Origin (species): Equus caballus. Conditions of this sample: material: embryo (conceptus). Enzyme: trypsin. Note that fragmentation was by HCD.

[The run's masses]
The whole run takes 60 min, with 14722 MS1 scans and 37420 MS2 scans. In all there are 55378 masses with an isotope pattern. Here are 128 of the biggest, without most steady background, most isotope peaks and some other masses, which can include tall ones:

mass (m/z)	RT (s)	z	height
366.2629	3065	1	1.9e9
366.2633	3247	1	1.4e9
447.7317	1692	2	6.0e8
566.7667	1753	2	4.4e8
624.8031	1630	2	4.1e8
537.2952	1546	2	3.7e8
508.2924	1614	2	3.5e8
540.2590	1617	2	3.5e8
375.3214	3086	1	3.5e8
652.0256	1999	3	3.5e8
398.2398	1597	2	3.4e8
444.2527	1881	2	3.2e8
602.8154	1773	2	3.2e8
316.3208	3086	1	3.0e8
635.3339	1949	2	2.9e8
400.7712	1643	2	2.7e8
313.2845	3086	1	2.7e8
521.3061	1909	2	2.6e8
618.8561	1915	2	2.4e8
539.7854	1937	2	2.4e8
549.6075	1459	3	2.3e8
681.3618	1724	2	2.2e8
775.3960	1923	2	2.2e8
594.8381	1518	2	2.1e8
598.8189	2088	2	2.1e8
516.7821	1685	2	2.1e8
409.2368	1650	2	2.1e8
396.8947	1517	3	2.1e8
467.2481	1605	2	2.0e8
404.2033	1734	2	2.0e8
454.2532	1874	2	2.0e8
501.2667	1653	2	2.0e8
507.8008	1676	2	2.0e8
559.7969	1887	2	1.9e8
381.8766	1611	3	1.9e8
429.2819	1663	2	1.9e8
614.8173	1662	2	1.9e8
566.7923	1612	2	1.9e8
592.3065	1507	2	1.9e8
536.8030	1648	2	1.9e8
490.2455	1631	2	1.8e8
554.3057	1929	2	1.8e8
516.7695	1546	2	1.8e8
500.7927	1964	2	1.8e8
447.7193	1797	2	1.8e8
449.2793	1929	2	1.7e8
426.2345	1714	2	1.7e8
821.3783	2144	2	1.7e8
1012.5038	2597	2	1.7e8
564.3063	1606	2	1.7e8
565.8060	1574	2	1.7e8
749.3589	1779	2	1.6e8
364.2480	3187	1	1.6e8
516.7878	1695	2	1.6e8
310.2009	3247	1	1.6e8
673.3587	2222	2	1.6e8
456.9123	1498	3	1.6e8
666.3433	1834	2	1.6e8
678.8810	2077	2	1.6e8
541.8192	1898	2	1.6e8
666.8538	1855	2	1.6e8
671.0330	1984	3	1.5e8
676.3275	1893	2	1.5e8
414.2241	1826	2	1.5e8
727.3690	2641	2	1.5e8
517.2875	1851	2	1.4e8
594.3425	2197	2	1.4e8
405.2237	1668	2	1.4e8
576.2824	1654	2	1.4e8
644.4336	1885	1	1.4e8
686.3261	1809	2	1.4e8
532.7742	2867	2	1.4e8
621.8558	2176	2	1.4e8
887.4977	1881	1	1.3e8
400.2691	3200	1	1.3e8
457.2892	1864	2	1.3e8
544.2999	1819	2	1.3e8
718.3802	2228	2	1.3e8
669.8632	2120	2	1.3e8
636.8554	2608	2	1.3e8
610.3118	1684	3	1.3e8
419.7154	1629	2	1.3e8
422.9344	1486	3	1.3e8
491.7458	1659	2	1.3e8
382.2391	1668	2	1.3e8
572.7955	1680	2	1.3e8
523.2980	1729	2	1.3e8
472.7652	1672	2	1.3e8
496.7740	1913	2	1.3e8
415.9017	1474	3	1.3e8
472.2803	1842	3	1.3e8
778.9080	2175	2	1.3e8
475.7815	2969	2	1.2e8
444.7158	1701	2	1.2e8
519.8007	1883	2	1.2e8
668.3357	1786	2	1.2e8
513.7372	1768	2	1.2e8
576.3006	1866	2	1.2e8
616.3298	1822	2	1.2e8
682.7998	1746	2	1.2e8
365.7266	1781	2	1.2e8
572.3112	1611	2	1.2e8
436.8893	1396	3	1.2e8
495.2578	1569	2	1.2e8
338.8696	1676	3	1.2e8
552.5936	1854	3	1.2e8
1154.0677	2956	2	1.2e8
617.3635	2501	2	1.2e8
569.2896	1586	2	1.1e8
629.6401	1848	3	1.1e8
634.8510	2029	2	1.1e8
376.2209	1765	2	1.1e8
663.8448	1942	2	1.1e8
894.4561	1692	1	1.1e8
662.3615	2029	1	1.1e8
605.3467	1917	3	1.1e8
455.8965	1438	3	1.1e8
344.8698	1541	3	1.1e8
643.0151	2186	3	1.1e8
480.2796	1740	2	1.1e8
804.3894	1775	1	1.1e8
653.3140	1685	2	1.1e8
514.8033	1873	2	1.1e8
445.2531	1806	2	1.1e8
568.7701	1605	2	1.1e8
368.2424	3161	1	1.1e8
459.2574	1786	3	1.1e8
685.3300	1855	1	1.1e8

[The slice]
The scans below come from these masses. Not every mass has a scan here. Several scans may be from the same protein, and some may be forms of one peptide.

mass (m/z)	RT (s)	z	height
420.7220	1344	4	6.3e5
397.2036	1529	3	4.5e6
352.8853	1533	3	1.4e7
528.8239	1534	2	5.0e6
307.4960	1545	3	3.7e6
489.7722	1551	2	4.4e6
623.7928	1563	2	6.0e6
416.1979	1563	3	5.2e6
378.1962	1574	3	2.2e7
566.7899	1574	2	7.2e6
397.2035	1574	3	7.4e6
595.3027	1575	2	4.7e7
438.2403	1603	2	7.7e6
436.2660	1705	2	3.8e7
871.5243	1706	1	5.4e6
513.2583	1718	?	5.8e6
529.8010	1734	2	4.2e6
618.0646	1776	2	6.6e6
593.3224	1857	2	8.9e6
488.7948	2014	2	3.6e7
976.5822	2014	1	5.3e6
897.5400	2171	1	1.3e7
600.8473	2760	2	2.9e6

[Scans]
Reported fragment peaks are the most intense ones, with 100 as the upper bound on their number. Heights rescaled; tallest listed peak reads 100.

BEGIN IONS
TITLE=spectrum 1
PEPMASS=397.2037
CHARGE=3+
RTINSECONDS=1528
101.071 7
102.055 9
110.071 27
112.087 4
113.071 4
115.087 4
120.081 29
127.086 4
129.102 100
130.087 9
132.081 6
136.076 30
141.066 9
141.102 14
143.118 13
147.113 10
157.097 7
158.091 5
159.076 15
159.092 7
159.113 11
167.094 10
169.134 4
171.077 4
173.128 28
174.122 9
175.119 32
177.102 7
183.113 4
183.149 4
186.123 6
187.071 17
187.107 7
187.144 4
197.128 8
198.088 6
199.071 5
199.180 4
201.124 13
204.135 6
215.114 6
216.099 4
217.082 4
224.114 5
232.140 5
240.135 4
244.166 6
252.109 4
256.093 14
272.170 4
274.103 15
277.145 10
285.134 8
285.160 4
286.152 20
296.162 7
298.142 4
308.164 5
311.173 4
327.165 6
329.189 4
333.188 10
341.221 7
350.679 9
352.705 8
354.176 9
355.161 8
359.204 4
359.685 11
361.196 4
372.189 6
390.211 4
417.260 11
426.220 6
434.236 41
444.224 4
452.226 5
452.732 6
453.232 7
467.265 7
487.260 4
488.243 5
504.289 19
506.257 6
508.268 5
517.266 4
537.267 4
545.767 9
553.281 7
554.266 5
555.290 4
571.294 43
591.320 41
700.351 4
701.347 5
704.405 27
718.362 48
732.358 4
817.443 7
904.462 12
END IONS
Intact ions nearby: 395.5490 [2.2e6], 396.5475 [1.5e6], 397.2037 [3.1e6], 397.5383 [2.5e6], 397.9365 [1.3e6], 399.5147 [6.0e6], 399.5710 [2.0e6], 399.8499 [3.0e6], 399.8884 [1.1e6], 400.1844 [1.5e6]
Interpreted peaks: -
Candidates: no reliable match

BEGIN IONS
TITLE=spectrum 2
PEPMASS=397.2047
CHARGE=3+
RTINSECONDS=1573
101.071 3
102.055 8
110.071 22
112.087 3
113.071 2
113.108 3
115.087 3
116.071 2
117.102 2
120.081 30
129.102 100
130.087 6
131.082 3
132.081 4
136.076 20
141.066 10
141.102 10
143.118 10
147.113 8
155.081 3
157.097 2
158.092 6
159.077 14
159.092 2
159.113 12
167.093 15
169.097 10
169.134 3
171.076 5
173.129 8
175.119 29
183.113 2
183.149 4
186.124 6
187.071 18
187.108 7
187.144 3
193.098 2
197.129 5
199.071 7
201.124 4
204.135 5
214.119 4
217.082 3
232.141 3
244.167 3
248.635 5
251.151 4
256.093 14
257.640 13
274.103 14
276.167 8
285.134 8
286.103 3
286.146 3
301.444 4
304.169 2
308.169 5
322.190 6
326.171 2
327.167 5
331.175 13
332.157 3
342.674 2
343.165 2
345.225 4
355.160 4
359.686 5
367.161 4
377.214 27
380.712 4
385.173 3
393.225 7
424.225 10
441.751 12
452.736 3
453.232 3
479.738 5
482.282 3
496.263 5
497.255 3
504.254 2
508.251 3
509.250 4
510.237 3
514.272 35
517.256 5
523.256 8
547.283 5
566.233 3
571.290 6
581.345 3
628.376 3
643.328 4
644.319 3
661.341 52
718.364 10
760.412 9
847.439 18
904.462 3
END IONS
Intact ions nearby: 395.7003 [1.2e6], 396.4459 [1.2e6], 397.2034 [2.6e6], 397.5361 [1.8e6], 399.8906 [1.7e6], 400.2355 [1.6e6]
Interpreted peaks: 175.119 is y1 +R | 276.167 is y2 +T | 377.214 is y3 +T | 514.272 is y4 +H | 257.640 is y4(2+) | 661.341 is y5 +F | 331.175 is y5(2+) | 760.412 is y6 +V | 380.712 is y6(2+) | 847.439 is y7 +S | 424.225 is y7(2+) | 517.256 is y9(2+) +GE | 157.097 is b1 +[Carbamidomethyl]-V | 214.119 is b2 +G | 343.165 is b3 +E | 508.251 is b9(2+) | 158.092 is y1-17 | 496.263 is y4-18 | 248.635 is y4-18(2+) | 643.328 is y5-18 | 644.319 is y5-17 | 479.738 is y8-18(2+) | 129.102 is a1 | 186.124 is a2 | 159.077 is internal-GE-28 | 159.113 is internal-SV-28 | 169.097 is internal-SV-18 | 187.071 is internal-GE | 187.108 is internal-SV | 199.071 is internal-ES-18 | 217.082 is internal-ES | 256.093 is internal-GES-18 | 274.103 is internal-GES | 285.134 is internal-FH | 102.055 is Imm-E | 110.071 is Imm-H | 112.087 is Imm-R-17 | 120.081 is Imm-F
Candidates:
  [Carbamidomethyl]-VGESVFHTTR [fairly confident]
From: NADH dehydrogenase [ubiquinone] 1 alpha subcomplex subunit 13 (YJEFN3, A0A9L0SXE6)

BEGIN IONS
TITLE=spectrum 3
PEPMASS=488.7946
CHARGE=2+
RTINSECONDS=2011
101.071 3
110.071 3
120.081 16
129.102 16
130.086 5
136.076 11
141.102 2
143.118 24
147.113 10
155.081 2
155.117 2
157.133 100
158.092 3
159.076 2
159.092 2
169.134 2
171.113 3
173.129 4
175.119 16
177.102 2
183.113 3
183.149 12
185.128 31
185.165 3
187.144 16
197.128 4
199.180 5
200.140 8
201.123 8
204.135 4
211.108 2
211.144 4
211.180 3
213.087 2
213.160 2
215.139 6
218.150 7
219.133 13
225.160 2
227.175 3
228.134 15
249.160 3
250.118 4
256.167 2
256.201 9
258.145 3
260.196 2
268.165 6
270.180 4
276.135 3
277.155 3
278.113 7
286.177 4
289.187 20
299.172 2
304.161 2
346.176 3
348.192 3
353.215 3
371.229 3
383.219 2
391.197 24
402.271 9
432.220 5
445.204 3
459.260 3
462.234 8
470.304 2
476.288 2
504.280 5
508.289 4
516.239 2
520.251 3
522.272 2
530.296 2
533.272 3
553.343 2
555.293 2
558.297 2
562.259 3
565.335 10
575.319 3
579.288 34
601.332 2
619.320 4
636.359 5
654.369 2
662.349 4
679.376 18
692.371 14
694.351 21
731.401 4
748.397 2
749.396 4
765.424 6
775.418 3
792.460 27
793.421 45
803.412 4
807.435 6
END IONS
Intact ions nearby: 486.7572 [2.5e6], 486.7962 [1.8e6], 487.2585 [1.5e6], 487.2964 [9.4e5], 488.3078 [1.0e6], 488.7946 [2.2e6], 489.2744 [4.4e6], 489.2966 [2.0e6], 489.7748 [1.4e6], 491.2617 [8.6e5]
Interpreted peaks: 147.113 is y1 +K | 218.150 is y2 +A | 289.187 is y3 +A | 402.271 is y4 +I | 565.335 is y5 +Y | 679.376 is y6 +N | 792.460 is y7 +L | 185.128 is b2 +AI | 575.319 is b5 +LNY | 129.102 is y1-18 | 130.086 is y1-17 | 200.140 is y2-18 | 201.123 is y2-17 | 662.349 is y6-17 | 558.297 is b5-17 | 157.133 is a2 | 256.167 is internal-IAA | 348.192 is internal-YIA | 391.197 is internal-LNY | 462.234 is internal-NYIA | 504.280 is internal-ILNY | 136.076 is Imm-Y
Candidates:
  AILNYIAAK [confident]
From: Glutathione S-transferase (A0A9L0SD08)

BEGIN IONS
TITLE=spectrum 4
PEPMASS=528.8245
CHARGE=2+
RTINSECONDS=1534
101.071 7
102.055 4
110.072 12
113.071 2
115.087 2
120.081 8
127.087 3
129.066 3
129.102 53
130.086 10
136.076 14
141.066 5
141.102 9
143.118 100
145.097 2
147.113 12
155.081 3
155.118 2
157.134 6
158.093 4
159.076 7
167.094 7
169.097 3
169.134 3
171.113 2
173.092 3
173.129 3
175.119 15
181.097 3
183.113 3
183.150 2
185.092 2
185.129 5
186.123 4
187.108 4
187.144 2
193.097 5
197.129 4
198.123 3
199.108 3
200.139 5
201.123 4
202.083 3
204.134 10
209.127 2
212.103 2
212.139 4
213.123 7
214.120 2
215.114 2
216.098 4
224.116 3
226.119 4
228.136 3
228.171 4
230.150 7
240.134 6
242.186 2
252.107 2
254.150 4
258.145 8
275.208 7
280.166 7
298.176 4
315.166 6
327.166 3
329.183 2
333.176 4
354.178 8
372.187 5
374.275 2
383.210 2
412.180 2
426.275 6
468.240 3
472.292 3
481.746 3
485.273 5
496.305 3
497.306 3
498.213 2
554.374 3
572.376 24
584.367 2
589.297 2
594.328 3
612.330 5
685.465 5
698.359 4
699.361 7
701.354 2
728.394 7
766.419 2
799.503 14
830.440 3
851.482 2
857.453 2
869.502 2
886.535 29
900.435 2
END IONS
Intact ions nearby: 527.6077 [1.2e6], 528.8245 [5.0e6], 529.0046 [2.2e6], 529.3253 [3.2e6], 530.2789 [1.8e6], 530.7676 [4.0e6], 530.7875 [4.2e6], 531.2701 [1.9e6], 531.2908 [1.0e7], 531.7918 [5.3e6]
Interpreted peaks: 147.113 is y1 +K | 275.208 is y2 +K | 374.275 is y3 +V | 572.376 is y5 +PT | 685.465 is y6 +L | 799.503 is y7 +N | 886.535 is y8 +S | 171.113 is b1 +[Carbamidomethyl]-I | 258.145 is b2 +S | 372.187 is b3 +N | 485.273 is b4 +L | 129.102 is y1-18 | 130.086 is y1-17 | 869.502 is y8-17 | 240.134 is b2-18 | 354.178 is b3-18 | 468.240 is b4-17 | 143.118 is a1 | 230.150 is a2 | 280.166 is internal-PTV-18 | 298.176 is internal-PTV | 315.166 is internal-SNL
Candidates:
  [Carbamidomethyl]-ISNLPTVKK [fairly confident]
From: Glutathione S-transferase (A0A9L0SD08)

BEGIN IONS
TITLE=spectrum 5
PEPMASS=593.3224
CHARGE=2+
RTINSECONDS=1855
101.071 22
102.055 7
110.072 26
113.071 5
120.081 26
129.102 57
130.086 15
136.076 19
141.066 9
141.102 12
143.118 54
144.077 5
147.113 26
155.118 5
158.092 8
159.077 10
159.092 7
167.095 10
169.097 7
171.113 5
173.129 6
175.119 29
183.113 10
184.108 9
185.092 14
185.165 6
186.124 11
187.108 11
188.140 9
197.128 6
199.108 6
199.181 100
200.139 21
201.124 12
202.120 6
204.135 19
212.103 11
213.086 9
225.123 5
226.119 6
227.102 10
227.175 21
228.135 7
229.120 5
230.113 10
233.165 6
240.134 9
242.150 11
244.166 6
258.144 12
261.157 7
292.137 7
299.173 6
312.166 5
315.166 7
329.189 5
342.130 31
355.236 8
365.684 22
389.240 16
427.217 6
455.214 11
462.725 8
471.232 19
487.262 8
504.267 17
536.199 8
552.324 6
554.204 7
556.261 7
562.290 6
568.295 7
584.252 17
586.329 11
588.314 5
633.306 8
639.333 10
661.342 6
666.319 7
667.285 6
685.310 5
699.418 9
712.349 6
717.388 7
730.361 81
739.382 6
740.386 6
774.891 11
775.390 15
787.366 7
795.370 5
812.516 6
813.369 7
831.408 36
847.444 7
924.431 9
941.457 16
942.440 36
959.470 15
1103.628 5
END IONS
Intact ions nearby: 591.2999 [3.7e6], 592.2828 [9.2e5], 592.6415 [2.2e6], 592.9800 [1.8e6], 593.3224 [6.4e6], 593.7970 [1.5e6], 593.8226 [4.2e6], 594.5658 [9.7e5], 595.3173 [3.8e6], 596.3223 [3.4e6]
Interpreted peaks: 147.113 is y1 +K | 389.240 is y3 +LE | 504.267 is y4 +D | 633.306 is y5 +E | 730.361 is y6 +P | 365.684 is y6(2+) | 831.408 is y7 +T | 959.470 is y8 +Q | 227.175 is b2 +LI | 355.236 is b3 +Q | 129.102 is y1-18 | 130.086 is y1-17 | 258.144 is y2-18 | 712.349 is y6-18 | 941.457 is y8-18 | 942.440 is y8-17 | 471.232 is y8-18(2+) | 199.181 is a2 | 342.130 is internal-PED | 455.214 is internal-PEDL | 584.252 is internal-PEDLE | 101.071 is Imm-Q | 102.055 is Imm-E
Candidates:
  LIQTPEDLEK [confident]
From: Glutathione S-transferase (A0A9L0SD08)

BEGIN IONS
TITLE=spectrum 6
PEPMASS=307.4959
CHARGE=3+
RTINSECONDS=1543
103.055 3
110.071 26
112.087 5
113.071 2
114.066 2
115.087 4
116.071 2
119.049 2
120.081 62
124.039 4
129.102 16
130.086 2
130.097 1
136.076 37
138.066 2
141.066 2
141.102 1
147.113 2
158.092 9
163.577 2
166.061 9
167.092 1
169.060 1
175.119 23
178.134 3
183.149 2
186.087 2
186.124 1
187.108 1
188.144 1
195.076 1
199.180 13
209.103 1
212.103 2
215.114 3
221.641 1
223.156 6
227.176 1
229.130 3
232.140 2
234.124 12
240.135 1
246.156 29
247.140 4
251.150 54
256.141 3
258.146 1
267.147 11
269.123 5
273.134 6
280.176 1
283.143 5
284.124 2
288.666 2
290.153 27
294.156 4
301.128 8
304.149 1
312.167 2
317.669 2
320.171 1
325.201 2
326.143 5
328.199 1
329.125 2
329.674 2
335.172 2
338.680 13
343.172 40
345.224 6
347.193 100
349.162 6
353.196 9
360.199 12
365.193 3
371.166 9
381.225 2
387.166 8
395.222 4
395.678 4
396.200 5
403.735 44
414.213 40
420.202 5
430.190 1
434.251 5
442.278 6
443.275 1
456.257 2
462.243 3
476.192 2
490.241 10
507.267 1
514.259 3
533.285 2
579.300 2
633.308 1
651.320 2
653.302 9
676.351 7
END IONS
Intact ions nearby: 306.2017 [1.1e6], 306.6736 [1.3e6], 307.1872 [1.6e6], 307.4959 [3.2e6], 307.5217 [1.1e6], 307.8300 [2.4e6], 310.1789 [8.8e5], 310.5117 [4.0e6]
Interpreted peaks: 175.119 is y1 +R | 246.156 is y2 +A | 360.199 is y3 +N | 507.267 is y4 +F | 251.150 is b2 +LH | 414.213 is b3 +Y | 158.092 is y1-17 | 229.130 is y2-17 | 343.172 is y3-17 | 490.241 is y4-17 | 653.302 is y5-17 | 396.200 is b3-18 | 223.156 is a2 | 186.087 is internal-NA | 273.134 is internal-HY-28 | 301.128 is internal-HY | 110.071 is Imm-H | 112.087 is Imm-R-17 | 120.081 is Imm-F | 136.076 is Imm-Y
Candidates:
  LHYFNAR [confident]
From: Glutathione S-transferase (A0A9L0SD08)

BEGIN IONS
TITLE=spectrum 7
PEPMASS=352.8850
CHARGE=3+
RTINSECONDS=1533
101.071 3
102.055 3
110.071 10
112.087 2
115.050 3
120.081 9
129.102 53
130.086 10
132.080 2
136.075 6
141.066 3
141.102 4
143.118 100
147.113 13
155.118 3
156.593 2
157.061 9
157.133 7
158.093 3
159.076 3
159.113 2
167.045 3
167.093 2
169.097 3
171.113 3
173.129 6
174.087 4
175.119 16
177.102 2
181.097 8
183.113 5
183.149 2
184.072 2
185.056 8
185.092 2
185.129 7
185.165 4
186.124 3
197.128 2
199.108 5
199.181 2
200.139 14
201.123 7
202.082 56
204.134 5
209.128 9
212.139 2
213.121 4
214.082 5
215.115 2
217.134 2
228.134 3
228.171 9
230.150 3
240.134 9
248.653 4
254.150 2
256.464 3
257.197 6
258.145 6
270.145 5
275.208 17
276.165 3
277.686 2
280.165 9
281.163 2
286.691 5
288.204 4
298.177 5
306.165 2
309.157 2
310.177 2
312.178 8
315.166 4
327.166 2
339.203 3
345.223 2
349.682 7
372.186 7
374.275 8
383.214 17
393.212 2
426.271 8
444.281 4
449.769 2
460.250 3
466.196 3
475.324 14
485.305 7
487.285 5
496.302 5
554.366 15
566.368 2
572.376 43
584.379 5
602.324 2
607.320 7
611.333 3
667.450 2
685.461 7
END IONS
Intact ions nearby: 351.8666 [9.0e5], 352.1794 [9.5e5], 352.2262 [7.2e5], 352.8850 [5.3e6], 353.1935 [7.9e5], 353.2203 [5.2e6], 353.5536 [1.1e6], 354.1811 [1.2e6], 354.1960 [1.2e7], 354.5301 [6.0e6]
Same neutral mass as scan 4, at another charge and at about the same time. The peaks in common include scan 4's b1, b2, b3, y1, y2, y3, y5 and y6.
Interpreted peaks: 147.113 is y1 +K | 275.208 is y2 +K | 374.275 is y3 +V | 475.324 is y4 +T | 572.376 is y5 +P | 286.691 is y5(2+) | 685.461 is y6 +L | 171.113 is b1 +[Carbamidomethyl]-I | 258.145 is b2 +S | 372.186 is b3 +N | 129.102 is y1-18 | 130.086 is y1-17 | 257.197 is y2-18 | 554.366 is y5-18 | 277.686 is y5-18(2+) | 667.450 is y6-18 | 240.134 is b2-18 | 143.118 is a1 | 230.150 is a2 | 280.165 is internal-PTV-18 | 298.177 is internal-PTV | 315.166 is internal-SNL | 426.271 is internal-PTVK
Candidates:
  [Carbamidomethyl]-ISNLPTVKK [fairly confident]
From: Glutathione S-transferase (A0A9L0SD08)

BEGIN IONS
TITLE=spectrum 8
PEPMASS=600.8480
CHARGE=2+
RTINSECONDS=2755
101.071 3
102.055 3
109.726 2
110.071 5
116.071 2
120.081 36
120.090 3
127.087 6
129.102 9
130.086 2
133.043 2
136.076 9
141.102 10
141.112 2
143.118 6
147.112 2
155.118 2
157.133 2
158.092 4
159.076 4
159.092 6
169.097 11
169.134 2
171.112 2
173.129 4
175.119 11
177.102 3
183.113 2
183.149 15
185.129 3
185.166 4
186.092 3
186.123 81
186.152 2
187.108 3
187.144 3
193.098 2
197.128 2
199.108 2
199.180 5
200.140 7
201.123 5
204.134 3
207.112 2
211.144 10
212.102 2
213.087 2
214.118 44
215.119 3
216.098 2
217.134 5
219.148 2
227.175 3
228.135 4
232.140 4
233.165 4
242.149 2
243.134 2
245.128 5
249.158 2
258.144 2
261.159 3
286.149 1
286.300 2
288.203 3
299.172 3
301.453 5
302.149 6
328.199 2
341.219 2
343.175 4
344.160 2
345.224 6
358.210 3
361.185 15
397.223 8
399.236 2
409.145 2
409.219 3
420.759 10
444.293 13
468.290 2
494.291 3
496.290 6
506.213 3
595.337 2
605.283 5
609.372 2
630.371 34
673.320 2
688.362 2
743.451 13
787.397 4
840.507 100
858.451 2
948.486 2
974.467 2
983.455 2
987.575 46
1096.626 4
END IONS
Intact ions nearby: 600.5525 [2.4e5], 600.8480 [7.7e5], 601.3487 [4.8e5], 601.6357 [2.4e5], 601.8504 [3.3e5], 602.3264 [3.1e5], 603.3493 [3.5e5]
Interpreted peaks: 175.119 is y1 +R | 232.140 is y2 +G | 345.224 is y3 +L | 444.293 is y4 +V | 630.371 is y5 +W | 743.451 is y6 +I | 840.507 is y7 +P | 420.759 is y7(2+) | 987.575 is y8 +F | 494.291 is y8(2+) | 214.118 is b2 +NV | 361.185 is b3 +F | 158.092 is y1-17 | 328.199 is y3-17 | 343.175 is b3-18 | 344.160 is b3-17 | 186.123 is a2 | 143.118 is internal-LG-28 | 171.112 is internal-LG | 183.149 is internal-PI-28 | 211.144 is internal-PI | 217.134 is internal-FP-28 | 245.128 is internal-FP | 358.210 is internal-FPI | 397.223 is internal-PIW | 399.236 is internal-IWV | 496.290 is internal-PIWV | 609.372 is internal-PIWVL | 120.081 is Imm-F | 159.092 is Imm-W
Candidates:
  NVFPIWVLGR [confident]
From: Terpene cyclase/mutase family member (LSS, A0A5F5PKW5)

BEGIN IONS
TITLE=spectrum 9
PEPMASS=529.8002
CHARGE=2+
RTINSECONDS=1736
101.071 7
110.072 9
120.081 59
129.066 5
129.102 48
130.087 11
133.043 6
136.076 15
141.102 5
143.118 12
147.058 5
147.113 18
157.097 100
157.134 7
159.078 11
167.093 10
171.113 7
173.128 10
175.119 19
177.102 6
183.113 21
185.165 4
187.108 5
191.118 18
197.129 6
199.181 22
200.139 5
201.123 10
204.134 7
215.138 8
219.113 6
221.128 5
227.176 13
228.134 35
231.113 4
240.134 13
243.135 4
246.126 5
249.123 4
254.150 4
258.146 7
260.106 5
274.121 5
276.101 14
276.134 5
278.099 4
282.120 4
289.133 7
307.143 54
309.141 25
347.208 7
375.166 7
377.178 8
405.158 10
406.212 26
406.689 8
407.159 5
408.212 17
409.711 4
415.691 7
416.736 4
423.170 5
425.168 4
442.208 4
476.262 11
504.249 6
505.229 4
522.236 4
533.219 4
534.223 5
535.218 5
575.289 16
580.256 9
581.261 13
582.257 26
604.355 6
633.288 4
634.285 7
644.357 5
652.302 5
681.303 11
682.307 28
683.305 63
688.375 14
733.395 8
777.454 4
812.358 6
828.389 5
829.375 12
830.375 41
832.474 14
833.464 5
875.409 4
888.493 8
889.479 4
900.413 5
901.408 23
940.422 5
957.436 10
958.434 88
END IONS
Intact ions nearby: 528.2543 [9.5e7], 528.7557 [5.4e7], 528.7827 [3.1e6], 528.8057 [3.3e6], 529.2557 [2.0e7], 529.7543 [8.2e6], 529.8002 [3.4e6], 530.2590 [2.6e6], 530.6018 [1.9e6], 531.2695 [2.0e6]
Interpreted peaks: 175.119 is y1 +R | 504.249 is y5 | 575.289 is y6 +A | 688.375 is y7 +L | 888.493 is y9 +SI | 171.113 is b2 +VA | 258.146 is b3 +S | 240.134 is b3-18 | 143.118 is a2
Candidates:
  VASILATGGNR [fairly confident]
From: Growth hormone inducible transmembrane protein (GHITM, K9K4F5)

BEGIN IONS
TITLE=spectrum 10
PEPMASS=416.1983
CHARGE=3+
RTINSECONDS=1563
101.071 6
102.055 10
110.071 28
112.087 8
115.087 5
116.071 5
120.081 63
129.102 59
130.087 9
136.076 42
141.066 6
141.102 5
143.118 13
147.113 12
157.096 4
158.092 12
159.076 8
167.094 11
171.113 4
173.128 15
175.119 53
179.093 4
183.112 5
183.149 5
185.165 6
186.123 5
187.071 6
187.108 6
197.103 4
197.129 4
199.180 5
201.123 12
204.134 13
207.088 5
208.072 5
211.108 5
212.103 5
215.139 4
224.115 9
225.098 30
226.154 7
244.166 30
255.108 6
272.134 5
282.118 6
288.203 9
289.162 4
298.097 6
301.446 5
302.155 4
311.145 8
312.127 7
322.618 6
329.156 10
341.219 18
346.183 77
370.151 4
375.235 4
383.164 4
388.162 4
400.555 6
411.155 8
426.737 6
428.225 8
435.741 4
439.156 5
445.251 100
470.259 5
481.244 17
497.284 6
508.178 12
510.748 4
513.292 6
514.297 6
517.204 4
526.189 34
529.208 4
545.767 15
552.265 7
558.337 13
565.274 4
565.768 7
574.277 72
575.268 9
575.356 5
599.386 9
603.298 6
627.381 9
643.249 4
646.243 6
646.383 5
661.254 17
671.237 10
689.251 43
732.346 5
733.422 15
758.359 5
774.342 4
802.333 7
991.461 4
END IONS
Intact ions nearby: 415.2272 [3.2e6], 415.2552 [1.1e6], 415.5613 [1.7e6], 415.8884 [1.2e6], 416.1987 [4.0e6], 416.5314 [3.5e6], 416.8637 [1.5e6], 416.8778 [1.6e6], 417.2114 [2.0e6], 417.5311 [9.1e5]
Interpreted peaks: 175.119 is y1 +R | 289.162 is y2 +N | 346.183 is y3 +G | 445.251 is y4 +V | 558.337 is y5 +L | 225.098 is b2 +SH | 282.118 is b3 +G | 526.189 is b5 +ED | 689.251 is b6 +Y | 802.333 is b7 +L | 158.092 is y1-17 | 272.134 is y2-17 | 329.156 is y3-17 | 428.225 is y4-17 | 207.088 is b2-18 | 508.178 is b5-18 | 671.237 is b6-18 | 197.103 is a2 | 661.254 is a6 | 774.342 is a7 | 129.102 is internal-VG-28 | 157.096 is internal-VG | 159.076 is internal-GE-28 | 187.071 is internal-GE | 439.156 is internal-HGED | 102.055 is Imm-E | 110.071 is Imm-H | 112.087 is Imm-R-17 | 136.076 is Imm-Y
Candidates:
  SHGEDYLVGNR [confident]
From: a variant or close relative of Glutathione S-transferase (A0A9L0SD08)

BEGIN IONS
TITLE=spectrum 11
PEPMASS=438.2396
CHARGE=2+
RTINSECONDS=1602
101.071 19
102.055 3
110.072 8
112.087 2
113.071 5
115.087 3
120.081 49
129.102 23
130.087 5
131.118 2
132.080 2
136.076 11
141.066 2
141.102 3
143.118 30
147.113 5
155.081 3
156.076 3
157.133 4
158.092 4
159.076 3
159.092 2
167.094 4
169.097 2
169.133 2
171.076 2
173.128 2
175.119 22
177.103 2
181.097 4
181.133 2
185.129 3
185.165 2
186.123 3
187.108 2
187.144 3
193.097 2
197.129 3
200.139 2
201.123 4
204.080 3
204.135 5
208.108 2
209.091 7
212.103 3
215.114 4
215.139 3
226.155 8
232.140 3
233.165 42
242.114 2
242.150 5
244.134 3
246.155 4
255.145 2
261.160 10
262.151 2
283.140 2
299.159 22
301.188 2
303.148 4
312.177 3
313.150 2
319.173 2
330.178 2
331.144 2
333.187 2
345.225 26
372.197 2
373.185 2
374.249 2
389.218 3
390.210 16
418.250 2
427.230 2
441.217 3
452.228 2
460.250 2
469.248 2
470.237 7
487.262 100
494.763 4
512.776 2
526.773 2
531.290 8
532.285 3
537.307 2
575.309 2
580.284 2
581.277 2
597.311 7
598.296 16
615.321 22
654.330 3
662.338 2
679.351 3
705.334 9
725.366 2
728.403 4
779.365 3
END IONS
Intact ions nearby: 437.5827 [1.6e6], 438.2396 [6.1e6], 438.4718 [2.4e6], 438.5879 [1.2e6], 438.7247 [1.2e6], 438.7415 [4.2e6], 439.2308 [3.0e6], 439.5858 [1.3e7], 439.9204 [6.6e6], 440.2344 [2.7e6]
Interpreted peaks: 175.119 is y1 +R | 246.155 is y2 +A | 333.187 is y3 +S | 390.210 is y4 +G | 487.262 is y5 +P | 244.134 is y5(2+) | 615.321 is y6 +Q | 728.403 is y7 +L | 261.160 is b2 +FL | 389.218 is b3 +Q | 158.092 is y1-17 | 372.197 is y4-18 | 373.185 is y4-17 | 470.237 is y5-17 | 597.311 is y6-18 | 598.296 is y6-17 | 299.159 is y6-18(2+) | 469.248 is b4-17 | 233.165 is a2 | 141.066 is internal-SA-18 | 155.081 is internal-PG | 159.076 is internal-SA | 242.114 is internal-PGS | 242.150 is internal-LQ | 283.140 is internal-QPG | 313.150 is internal-PGSA | 101.071 is Imm-Q | 112.087 is Imm-R-17 | 120.081 is Imm-F
Candidates:
  FLQPGSAR [confident]
From: Glutathione S-transferase (A0A9L0SD08)

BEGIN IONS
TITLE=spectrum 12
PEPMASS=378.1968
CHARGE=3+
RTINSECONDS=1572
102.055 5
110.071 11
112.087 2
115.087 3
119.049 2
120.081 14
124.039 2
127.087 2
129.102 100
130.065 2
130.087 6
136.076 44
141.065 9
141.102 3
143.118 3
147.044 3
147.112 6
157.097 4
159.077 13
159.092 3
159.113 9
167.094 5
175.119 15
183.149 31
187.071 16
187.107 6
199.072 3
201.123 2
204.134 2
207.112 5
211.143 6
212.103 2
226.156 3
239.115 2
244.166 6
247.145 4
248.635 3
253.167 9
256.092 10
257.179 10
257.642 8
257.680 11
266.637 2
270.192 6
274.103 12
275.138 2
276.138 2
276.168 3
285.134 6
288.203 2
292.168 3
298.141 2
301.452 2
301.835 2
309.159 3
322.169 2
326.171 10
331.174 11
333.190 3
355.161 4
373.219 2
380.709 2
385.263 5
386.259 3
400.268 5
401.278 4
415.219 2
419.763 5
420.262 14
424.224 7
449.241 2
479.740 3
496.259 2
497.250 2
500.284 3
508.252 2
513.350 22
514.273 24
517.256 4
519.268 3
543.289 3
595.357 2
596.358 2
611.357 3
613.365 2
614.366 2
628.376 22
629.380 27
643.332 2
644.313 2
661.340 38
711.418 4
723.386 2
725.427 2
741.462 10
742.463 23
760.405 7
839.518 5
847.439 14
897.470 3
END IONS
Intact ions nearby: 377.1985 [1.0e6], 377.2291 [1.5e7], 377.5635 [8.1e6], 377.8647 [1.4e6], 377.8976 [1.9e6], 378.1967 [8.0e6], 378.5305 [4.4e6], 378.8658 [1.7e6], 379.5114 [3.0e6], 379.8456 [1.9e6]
Against scan 2, the neutral mass is about 57.02 Da lighter. Recurring here: scan 2's y4(2+), y5, y5(2+), y6, y6(2+), y7, y7(2+) and y9(2+). Shifted by that mass, divided by the ion's charge: that scan's b2 to 157.097, b9(2+) to 479.740.
Interpreted peaks: 175.119 is y1 +R | 276.168 is y2 +T | 514.273 is y4 +HT | 257.642 is y4(2+) | 661.340 is y5 +F | 331.174 is y5(2+) | 760.405 is y6 +V | 380.709 is y6(2+) | 847.439 is y7 +S | 424.224 is y7(2+) | 517.256 is y9(2+) +GE | 157.097 is b2 +VG | 479.740 is b9(2+) | 496.259 is y4-18 | 497.250 is y4-17 | 248.635 is y4-18(2+) | 643.332 is y5-18 | 644.313 is y5-17 | 322.169 is y5-18(2+) | 415.219 is y7-18(2+) | 508.252 is y9-18(2+) | 355.161 is b4-18 | 129.102 is a2 | 256.092 is internal-GES-18 | 274.103 is internal-GES | 102.055 is Imm-E | 110.071 is Imm-H | 112.087 is Imm-R-17 | 120.081 is Imm-F
Candidates:
  VGESVFHTTR [confident]
From: NADH dehydrogenase [ubiquinone] 1 alpha subcomplex subunit 13 (YJEFN3, A0A9L0SXE6)
Probable co-eluting peptide: YKPLDLRPK/3 at m/z 377.23, with 147.112 is y1 | 244.166 is y2 | 292.168 is b2 | 400.268 is y3 | 513.350 is y4 | 628.376 is y5 | 741.462 is y6

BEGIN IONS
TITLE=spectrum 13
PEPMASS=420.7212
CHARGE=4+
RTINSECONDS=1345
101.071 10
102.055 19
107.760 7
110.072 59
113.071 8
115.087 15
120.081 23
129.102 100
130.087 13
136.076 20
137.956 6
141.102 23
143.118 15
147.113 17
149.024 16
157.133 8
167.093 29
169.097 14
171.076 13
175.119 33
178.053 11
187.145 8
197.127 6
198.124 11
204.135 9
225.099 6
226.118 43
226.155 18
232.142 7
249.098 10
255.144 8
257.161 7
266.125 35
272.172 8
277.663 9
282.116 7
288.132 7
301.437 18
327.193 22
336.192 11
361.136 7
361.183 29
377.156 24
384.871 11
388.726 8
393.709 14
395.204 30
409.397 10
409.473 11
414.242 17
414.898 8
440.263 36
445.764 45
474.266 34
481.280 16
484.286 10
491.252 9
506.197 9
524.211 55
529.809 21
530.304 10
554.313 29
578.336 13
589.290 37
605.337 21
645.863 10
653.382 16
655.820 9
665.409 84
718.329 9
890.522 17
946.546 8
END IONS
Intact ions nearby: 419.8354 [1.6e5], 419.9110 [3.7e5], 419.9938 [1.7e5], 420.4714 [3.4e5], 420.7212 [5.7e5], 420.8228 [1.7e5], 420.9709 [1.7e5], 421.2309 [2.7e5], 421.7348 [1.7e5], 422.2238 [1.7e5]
Interpreted peaks: 175.119 is y1 +R | 272.172 is y2 +P | 440.263 is y4 +PA | 665.409 is y6 +PK | 890.522 is y8 +PQ | 445.764 is y8(2+) | 481.280 is y9(2+) +A | 529.809 is y10(2+) +P | 578.336 is y11(2+) +P | 266.125 is b2 +HQ | 524.211 is b4 +EE | 255.144 is y2-17 | 388.726 is y7-17(2+) | 249.098 is b2-17 | 377.156 is b3-18 | 506.197 is b4-18 | 101.071 is Imm-Q | 102.055 is Imm-E | 110.072 is Imm-H
Candidates:
  HQEEPPAPQPKPAPR as its M+1 isotope [confident]
From: Tight junction protein 2 (TJP2, A0A3Q2HXA2)

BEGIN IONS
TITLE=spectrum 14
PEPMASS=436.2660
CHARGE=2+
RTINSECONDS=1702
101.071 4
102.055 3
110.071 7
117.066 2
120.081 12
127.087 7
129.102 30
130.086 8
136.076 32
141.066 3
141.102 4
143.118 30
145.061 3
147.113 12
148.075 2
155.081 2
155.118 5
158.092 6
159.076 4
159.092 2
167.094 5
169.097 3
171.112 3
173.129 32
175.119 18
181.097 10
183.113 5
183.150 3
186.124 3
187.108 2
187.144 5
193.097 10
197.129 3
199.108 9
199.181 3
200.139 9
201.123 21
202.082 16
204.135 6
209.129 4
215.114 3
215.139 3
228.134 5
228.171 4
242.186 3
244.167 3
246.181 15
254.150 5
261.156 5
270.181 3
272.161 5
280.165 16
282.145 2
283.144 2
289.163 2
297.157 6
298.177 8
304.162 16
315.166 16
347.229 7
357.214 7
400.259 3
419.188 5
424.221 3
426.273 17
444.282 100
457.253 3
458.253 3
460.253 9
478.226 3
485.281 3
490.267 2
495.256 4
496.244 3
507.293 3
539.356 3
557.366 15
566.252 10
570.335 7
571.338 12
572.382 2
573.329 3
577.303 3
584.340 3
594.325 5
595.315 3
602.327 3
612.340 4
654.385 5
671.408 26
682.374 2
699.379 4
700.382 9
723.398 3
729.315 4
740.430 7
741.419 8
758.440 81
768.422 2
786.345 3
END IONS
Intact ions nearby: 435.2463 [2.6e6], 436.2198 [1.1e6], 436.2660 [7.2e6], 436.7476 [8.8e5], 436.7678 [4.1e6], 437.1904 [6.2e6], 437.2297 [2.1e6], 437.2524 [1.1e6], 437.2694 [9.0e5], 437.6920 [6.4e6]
Interpreted peaks: 147.113 is y1 +K | 246.181 is y2 +V | 347.229 is y3 +T | 444.282 is y4 +P | 557.366 is y5 +L | 671.408 is y6 +N | 758.440 is y7 +S | 201.123 is b2 +IS | 315.166 is b3 +N | 129.102 is y1-18 | 130.086 is y1-17 | 228.171 is y2-18 | 426.273 is y4-18 | 539.356 is y5-18 | 270.181 is y5-18(2+) | 654.385 is y6-17 | 740.430 is y7-18 | 741.419 is y7-17 | 183.113 is b2-18 | 297.157 is b3-18 | 507.293 is b5-18 | 173.129 is a2 | 171.112 is internal-PT-28 | 181.097 is internal-PT-18 | 199.108 is internal-PT | 200.139 is internal-NL-28 | 202.082 is internal-SN | 228.134 is internal-NL | 280.165 is internal-PTV-18 | 298.177 is internal-PTV
Candidates:
  ISNLPTVK [confident]
From: Glutathione S-transferase (A0A9L0SD08)

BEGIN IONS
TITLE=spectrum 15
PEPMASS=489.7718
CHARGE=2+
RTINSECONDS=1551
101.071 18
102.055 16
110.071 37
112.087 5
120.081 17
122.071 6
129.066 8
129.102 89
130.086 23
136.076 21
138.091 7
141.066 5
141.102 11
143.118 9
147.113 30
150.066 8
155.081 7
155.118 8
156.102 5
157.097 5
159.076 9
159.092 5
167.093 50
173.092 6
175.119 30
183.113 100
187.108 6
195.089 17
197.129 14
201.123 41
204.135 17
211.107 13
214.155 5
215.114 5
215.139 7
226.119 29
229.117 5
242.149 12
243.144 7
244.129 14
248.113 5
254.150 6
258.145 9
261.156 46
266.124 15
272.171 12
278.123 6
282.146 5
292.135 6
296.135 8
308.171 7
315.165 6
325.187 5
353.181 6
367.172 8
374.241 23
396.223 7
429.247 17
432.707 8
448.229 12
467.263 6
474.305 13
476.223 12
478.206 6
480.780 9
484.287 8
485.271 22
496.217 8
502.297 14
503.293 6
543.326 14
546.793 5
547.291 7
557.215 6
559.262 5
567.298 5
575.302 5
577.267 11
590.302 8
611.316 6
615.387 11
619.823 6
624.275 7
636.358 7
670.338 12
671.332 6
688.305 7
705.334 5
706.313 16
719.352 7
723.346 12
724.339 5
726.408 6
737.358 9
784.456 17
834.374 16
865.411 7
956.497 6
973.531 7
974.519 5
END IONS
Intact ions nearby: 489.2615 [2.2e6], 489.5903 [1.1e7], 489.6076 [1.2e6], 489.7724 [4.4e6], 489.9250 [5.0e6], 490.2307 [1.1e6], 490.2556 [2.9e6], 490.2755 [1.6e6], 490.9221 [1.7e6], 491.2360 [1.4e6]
Interpreted peaks: 147.113 is y1 +K | 784.456 is y8 | 292.135 is b2 +H[Carbamidomethyl]P | 448.229 is b4 +GV | 590.302 is b6 +AA | 129.102 is y1-18 | 130.086 is y1-17 | 258.145 is y2-18 | 167.093 is a1 | 102.055 is Imm-E | 110.071 is Imm-H
Candidates:
  H[Carbamidomethyl]PGVAALEK [doubtful]
  [Carbamidomethyl]-HPGVAALEK [doubtful]
Localization is not certain.
From: Terpene cyclase/mutase family member (LSS, A0A5F5PKW5), if the peptide is right

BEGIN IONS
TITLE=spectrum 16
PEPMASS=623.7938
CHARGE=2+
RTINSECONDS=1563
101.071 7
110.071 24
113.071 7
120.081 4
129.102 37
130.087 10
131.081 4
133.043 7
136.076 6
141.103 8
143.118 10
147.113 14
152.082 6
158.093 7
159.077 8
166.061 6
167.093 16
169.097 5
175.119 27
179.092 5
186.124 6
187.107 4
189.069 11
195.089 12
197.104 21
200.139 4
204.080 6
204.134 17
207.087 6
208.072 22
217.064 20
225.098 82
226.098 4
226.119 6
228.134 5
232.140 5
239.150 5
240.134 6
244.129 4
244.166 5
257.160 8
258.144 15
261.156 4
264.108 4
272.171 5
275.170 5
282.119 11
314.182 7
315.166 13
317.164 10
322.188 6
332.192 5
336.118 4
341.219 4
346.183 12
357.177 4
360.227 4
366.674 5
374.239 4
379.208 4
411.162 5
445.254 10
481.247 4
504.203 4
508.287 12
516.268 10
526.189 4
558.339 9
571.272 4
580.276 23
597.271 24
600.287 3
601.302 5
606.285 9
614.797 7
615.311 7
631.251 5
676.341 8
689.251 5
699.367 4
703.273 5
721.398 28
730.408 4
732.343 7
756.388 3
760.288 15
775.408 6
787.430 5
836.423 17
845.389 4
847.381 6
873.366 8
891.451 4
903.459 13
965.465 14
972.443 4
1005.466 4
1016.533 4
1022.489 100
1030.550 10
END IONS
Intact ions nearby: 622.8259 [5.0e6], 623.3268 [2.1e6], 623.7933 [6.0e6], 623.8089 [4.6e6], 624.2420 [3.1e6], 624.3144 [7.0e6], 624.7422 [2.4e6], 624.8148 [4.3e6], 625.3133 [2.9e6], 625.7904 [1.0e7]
The same neutral mass as scan 10, in a different charge state and at about the same time. Recurring here: scan 10's b2, b3, b5, b6, y1, y3, y4 and y5.
Interpreted peaks: 175.119 is y1 +R | 346.183 is y3 +GN | 445.254 is y4 +V | 558.339 is y5 +L | 721.398 is y6 +Y | 836.423 is y7 +D | 965.465 is y8 +E | 1022.489 is y9 +G | 580.276 is y10(2+) +H | 225.098 is b2 +SH | 282.119 is b3 +G | 411.162 is b4 +E | 526.189 is b5 +D | 689.251 is b6 +Y | 158.093 is y1-17 | 1005.466 is y9-17 | 571.272 is y10-18(2+) | 207.087 is b2-18 | 264.108 is b3-18 | 197.104 is a2 | 167.093 is internal-HG-28 | 195.089 is internal-HG | 110.071 is Imm-H | 136.076 is Imm-Y
Candidates:
  SHGEDYLVGNR [confident]
From: a variant or close relative of Glutathione S-transferase (A0A9L0SD08)

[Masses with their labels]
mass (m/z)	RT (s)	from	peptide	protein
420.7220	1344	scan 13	HQEEPPAPQPKPAPR as its M+1 isotope	TJP2
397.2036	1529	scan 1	no label	-
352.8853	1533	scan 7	[Carbamidomethyl]-ISNLPTVKK	Glutathione S-transferase (A0A9L0SD08)
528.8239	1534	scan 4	[Carbamidomethyl]-ISNLPTVKK	Glutathione S-transferase (A0A9L0SD08)
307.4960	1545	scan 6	LHYFNAR	Glutathione S-transferase (A0A9L0SD08)
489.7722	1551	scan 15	H[Carbamidomethyl]PGVAALEK (only a guess)	LSS, if the peptide is right
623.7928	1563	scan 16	SHGEDYLVGNR	a variant or close relative of Glutathione S-transferase (A0A9L0SD08)
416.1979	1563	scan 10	SHGEDYLVGNR	a variant or close relative of Glutathione S-transferase (A0A9L0SD08)
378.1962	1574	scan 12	VGESVFHTTR	YJEFN3
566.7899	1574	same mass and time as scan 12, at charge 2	VGESVFHTTR	YJEFN3
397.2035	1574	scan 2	[Carbamidomethyl]-VGESVFHTTR	YJEFN3
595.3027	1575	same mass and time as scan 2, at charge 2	[Carbamidomethyl]-VGESVFHTTR	YJEFN3
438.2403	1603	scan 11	FLQPGSAR	Glutathione S-transferase (A0A9L0SD08)
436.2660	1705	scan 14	ISNLPTVK	Glutathione S-transferase (A0A9L0SD08)
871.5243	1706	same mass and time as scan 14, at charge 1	ISNLPTVK	Glutathione S-transferase (A0A9L0SD08)
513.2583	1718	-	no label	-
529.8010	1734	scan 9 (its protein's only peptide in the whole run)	VASILATGGNR	GHITM (rests on one peptide)
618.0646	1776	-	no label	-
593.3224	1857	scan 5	LIQTPEDLEK	Glutathione S-transferase (A0A9L0SD08)
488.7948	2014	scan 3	AILNYIAAK	Glutathione S-transferase (A0A9L0SD08)
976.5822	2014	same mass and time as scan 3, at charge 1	AILNYIAAK	Glutathione S-transferase (A0A9L0SD08)
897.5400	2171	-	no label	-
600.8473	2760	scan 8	NVFPIWVLGR	LSS

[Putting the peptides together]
- Scans 3, 4, 5, 6, 7, 10, 11, 14 and 16: 7 peptides of Glutathione S-transferase (A0A9L0SD08) or of its close relatives.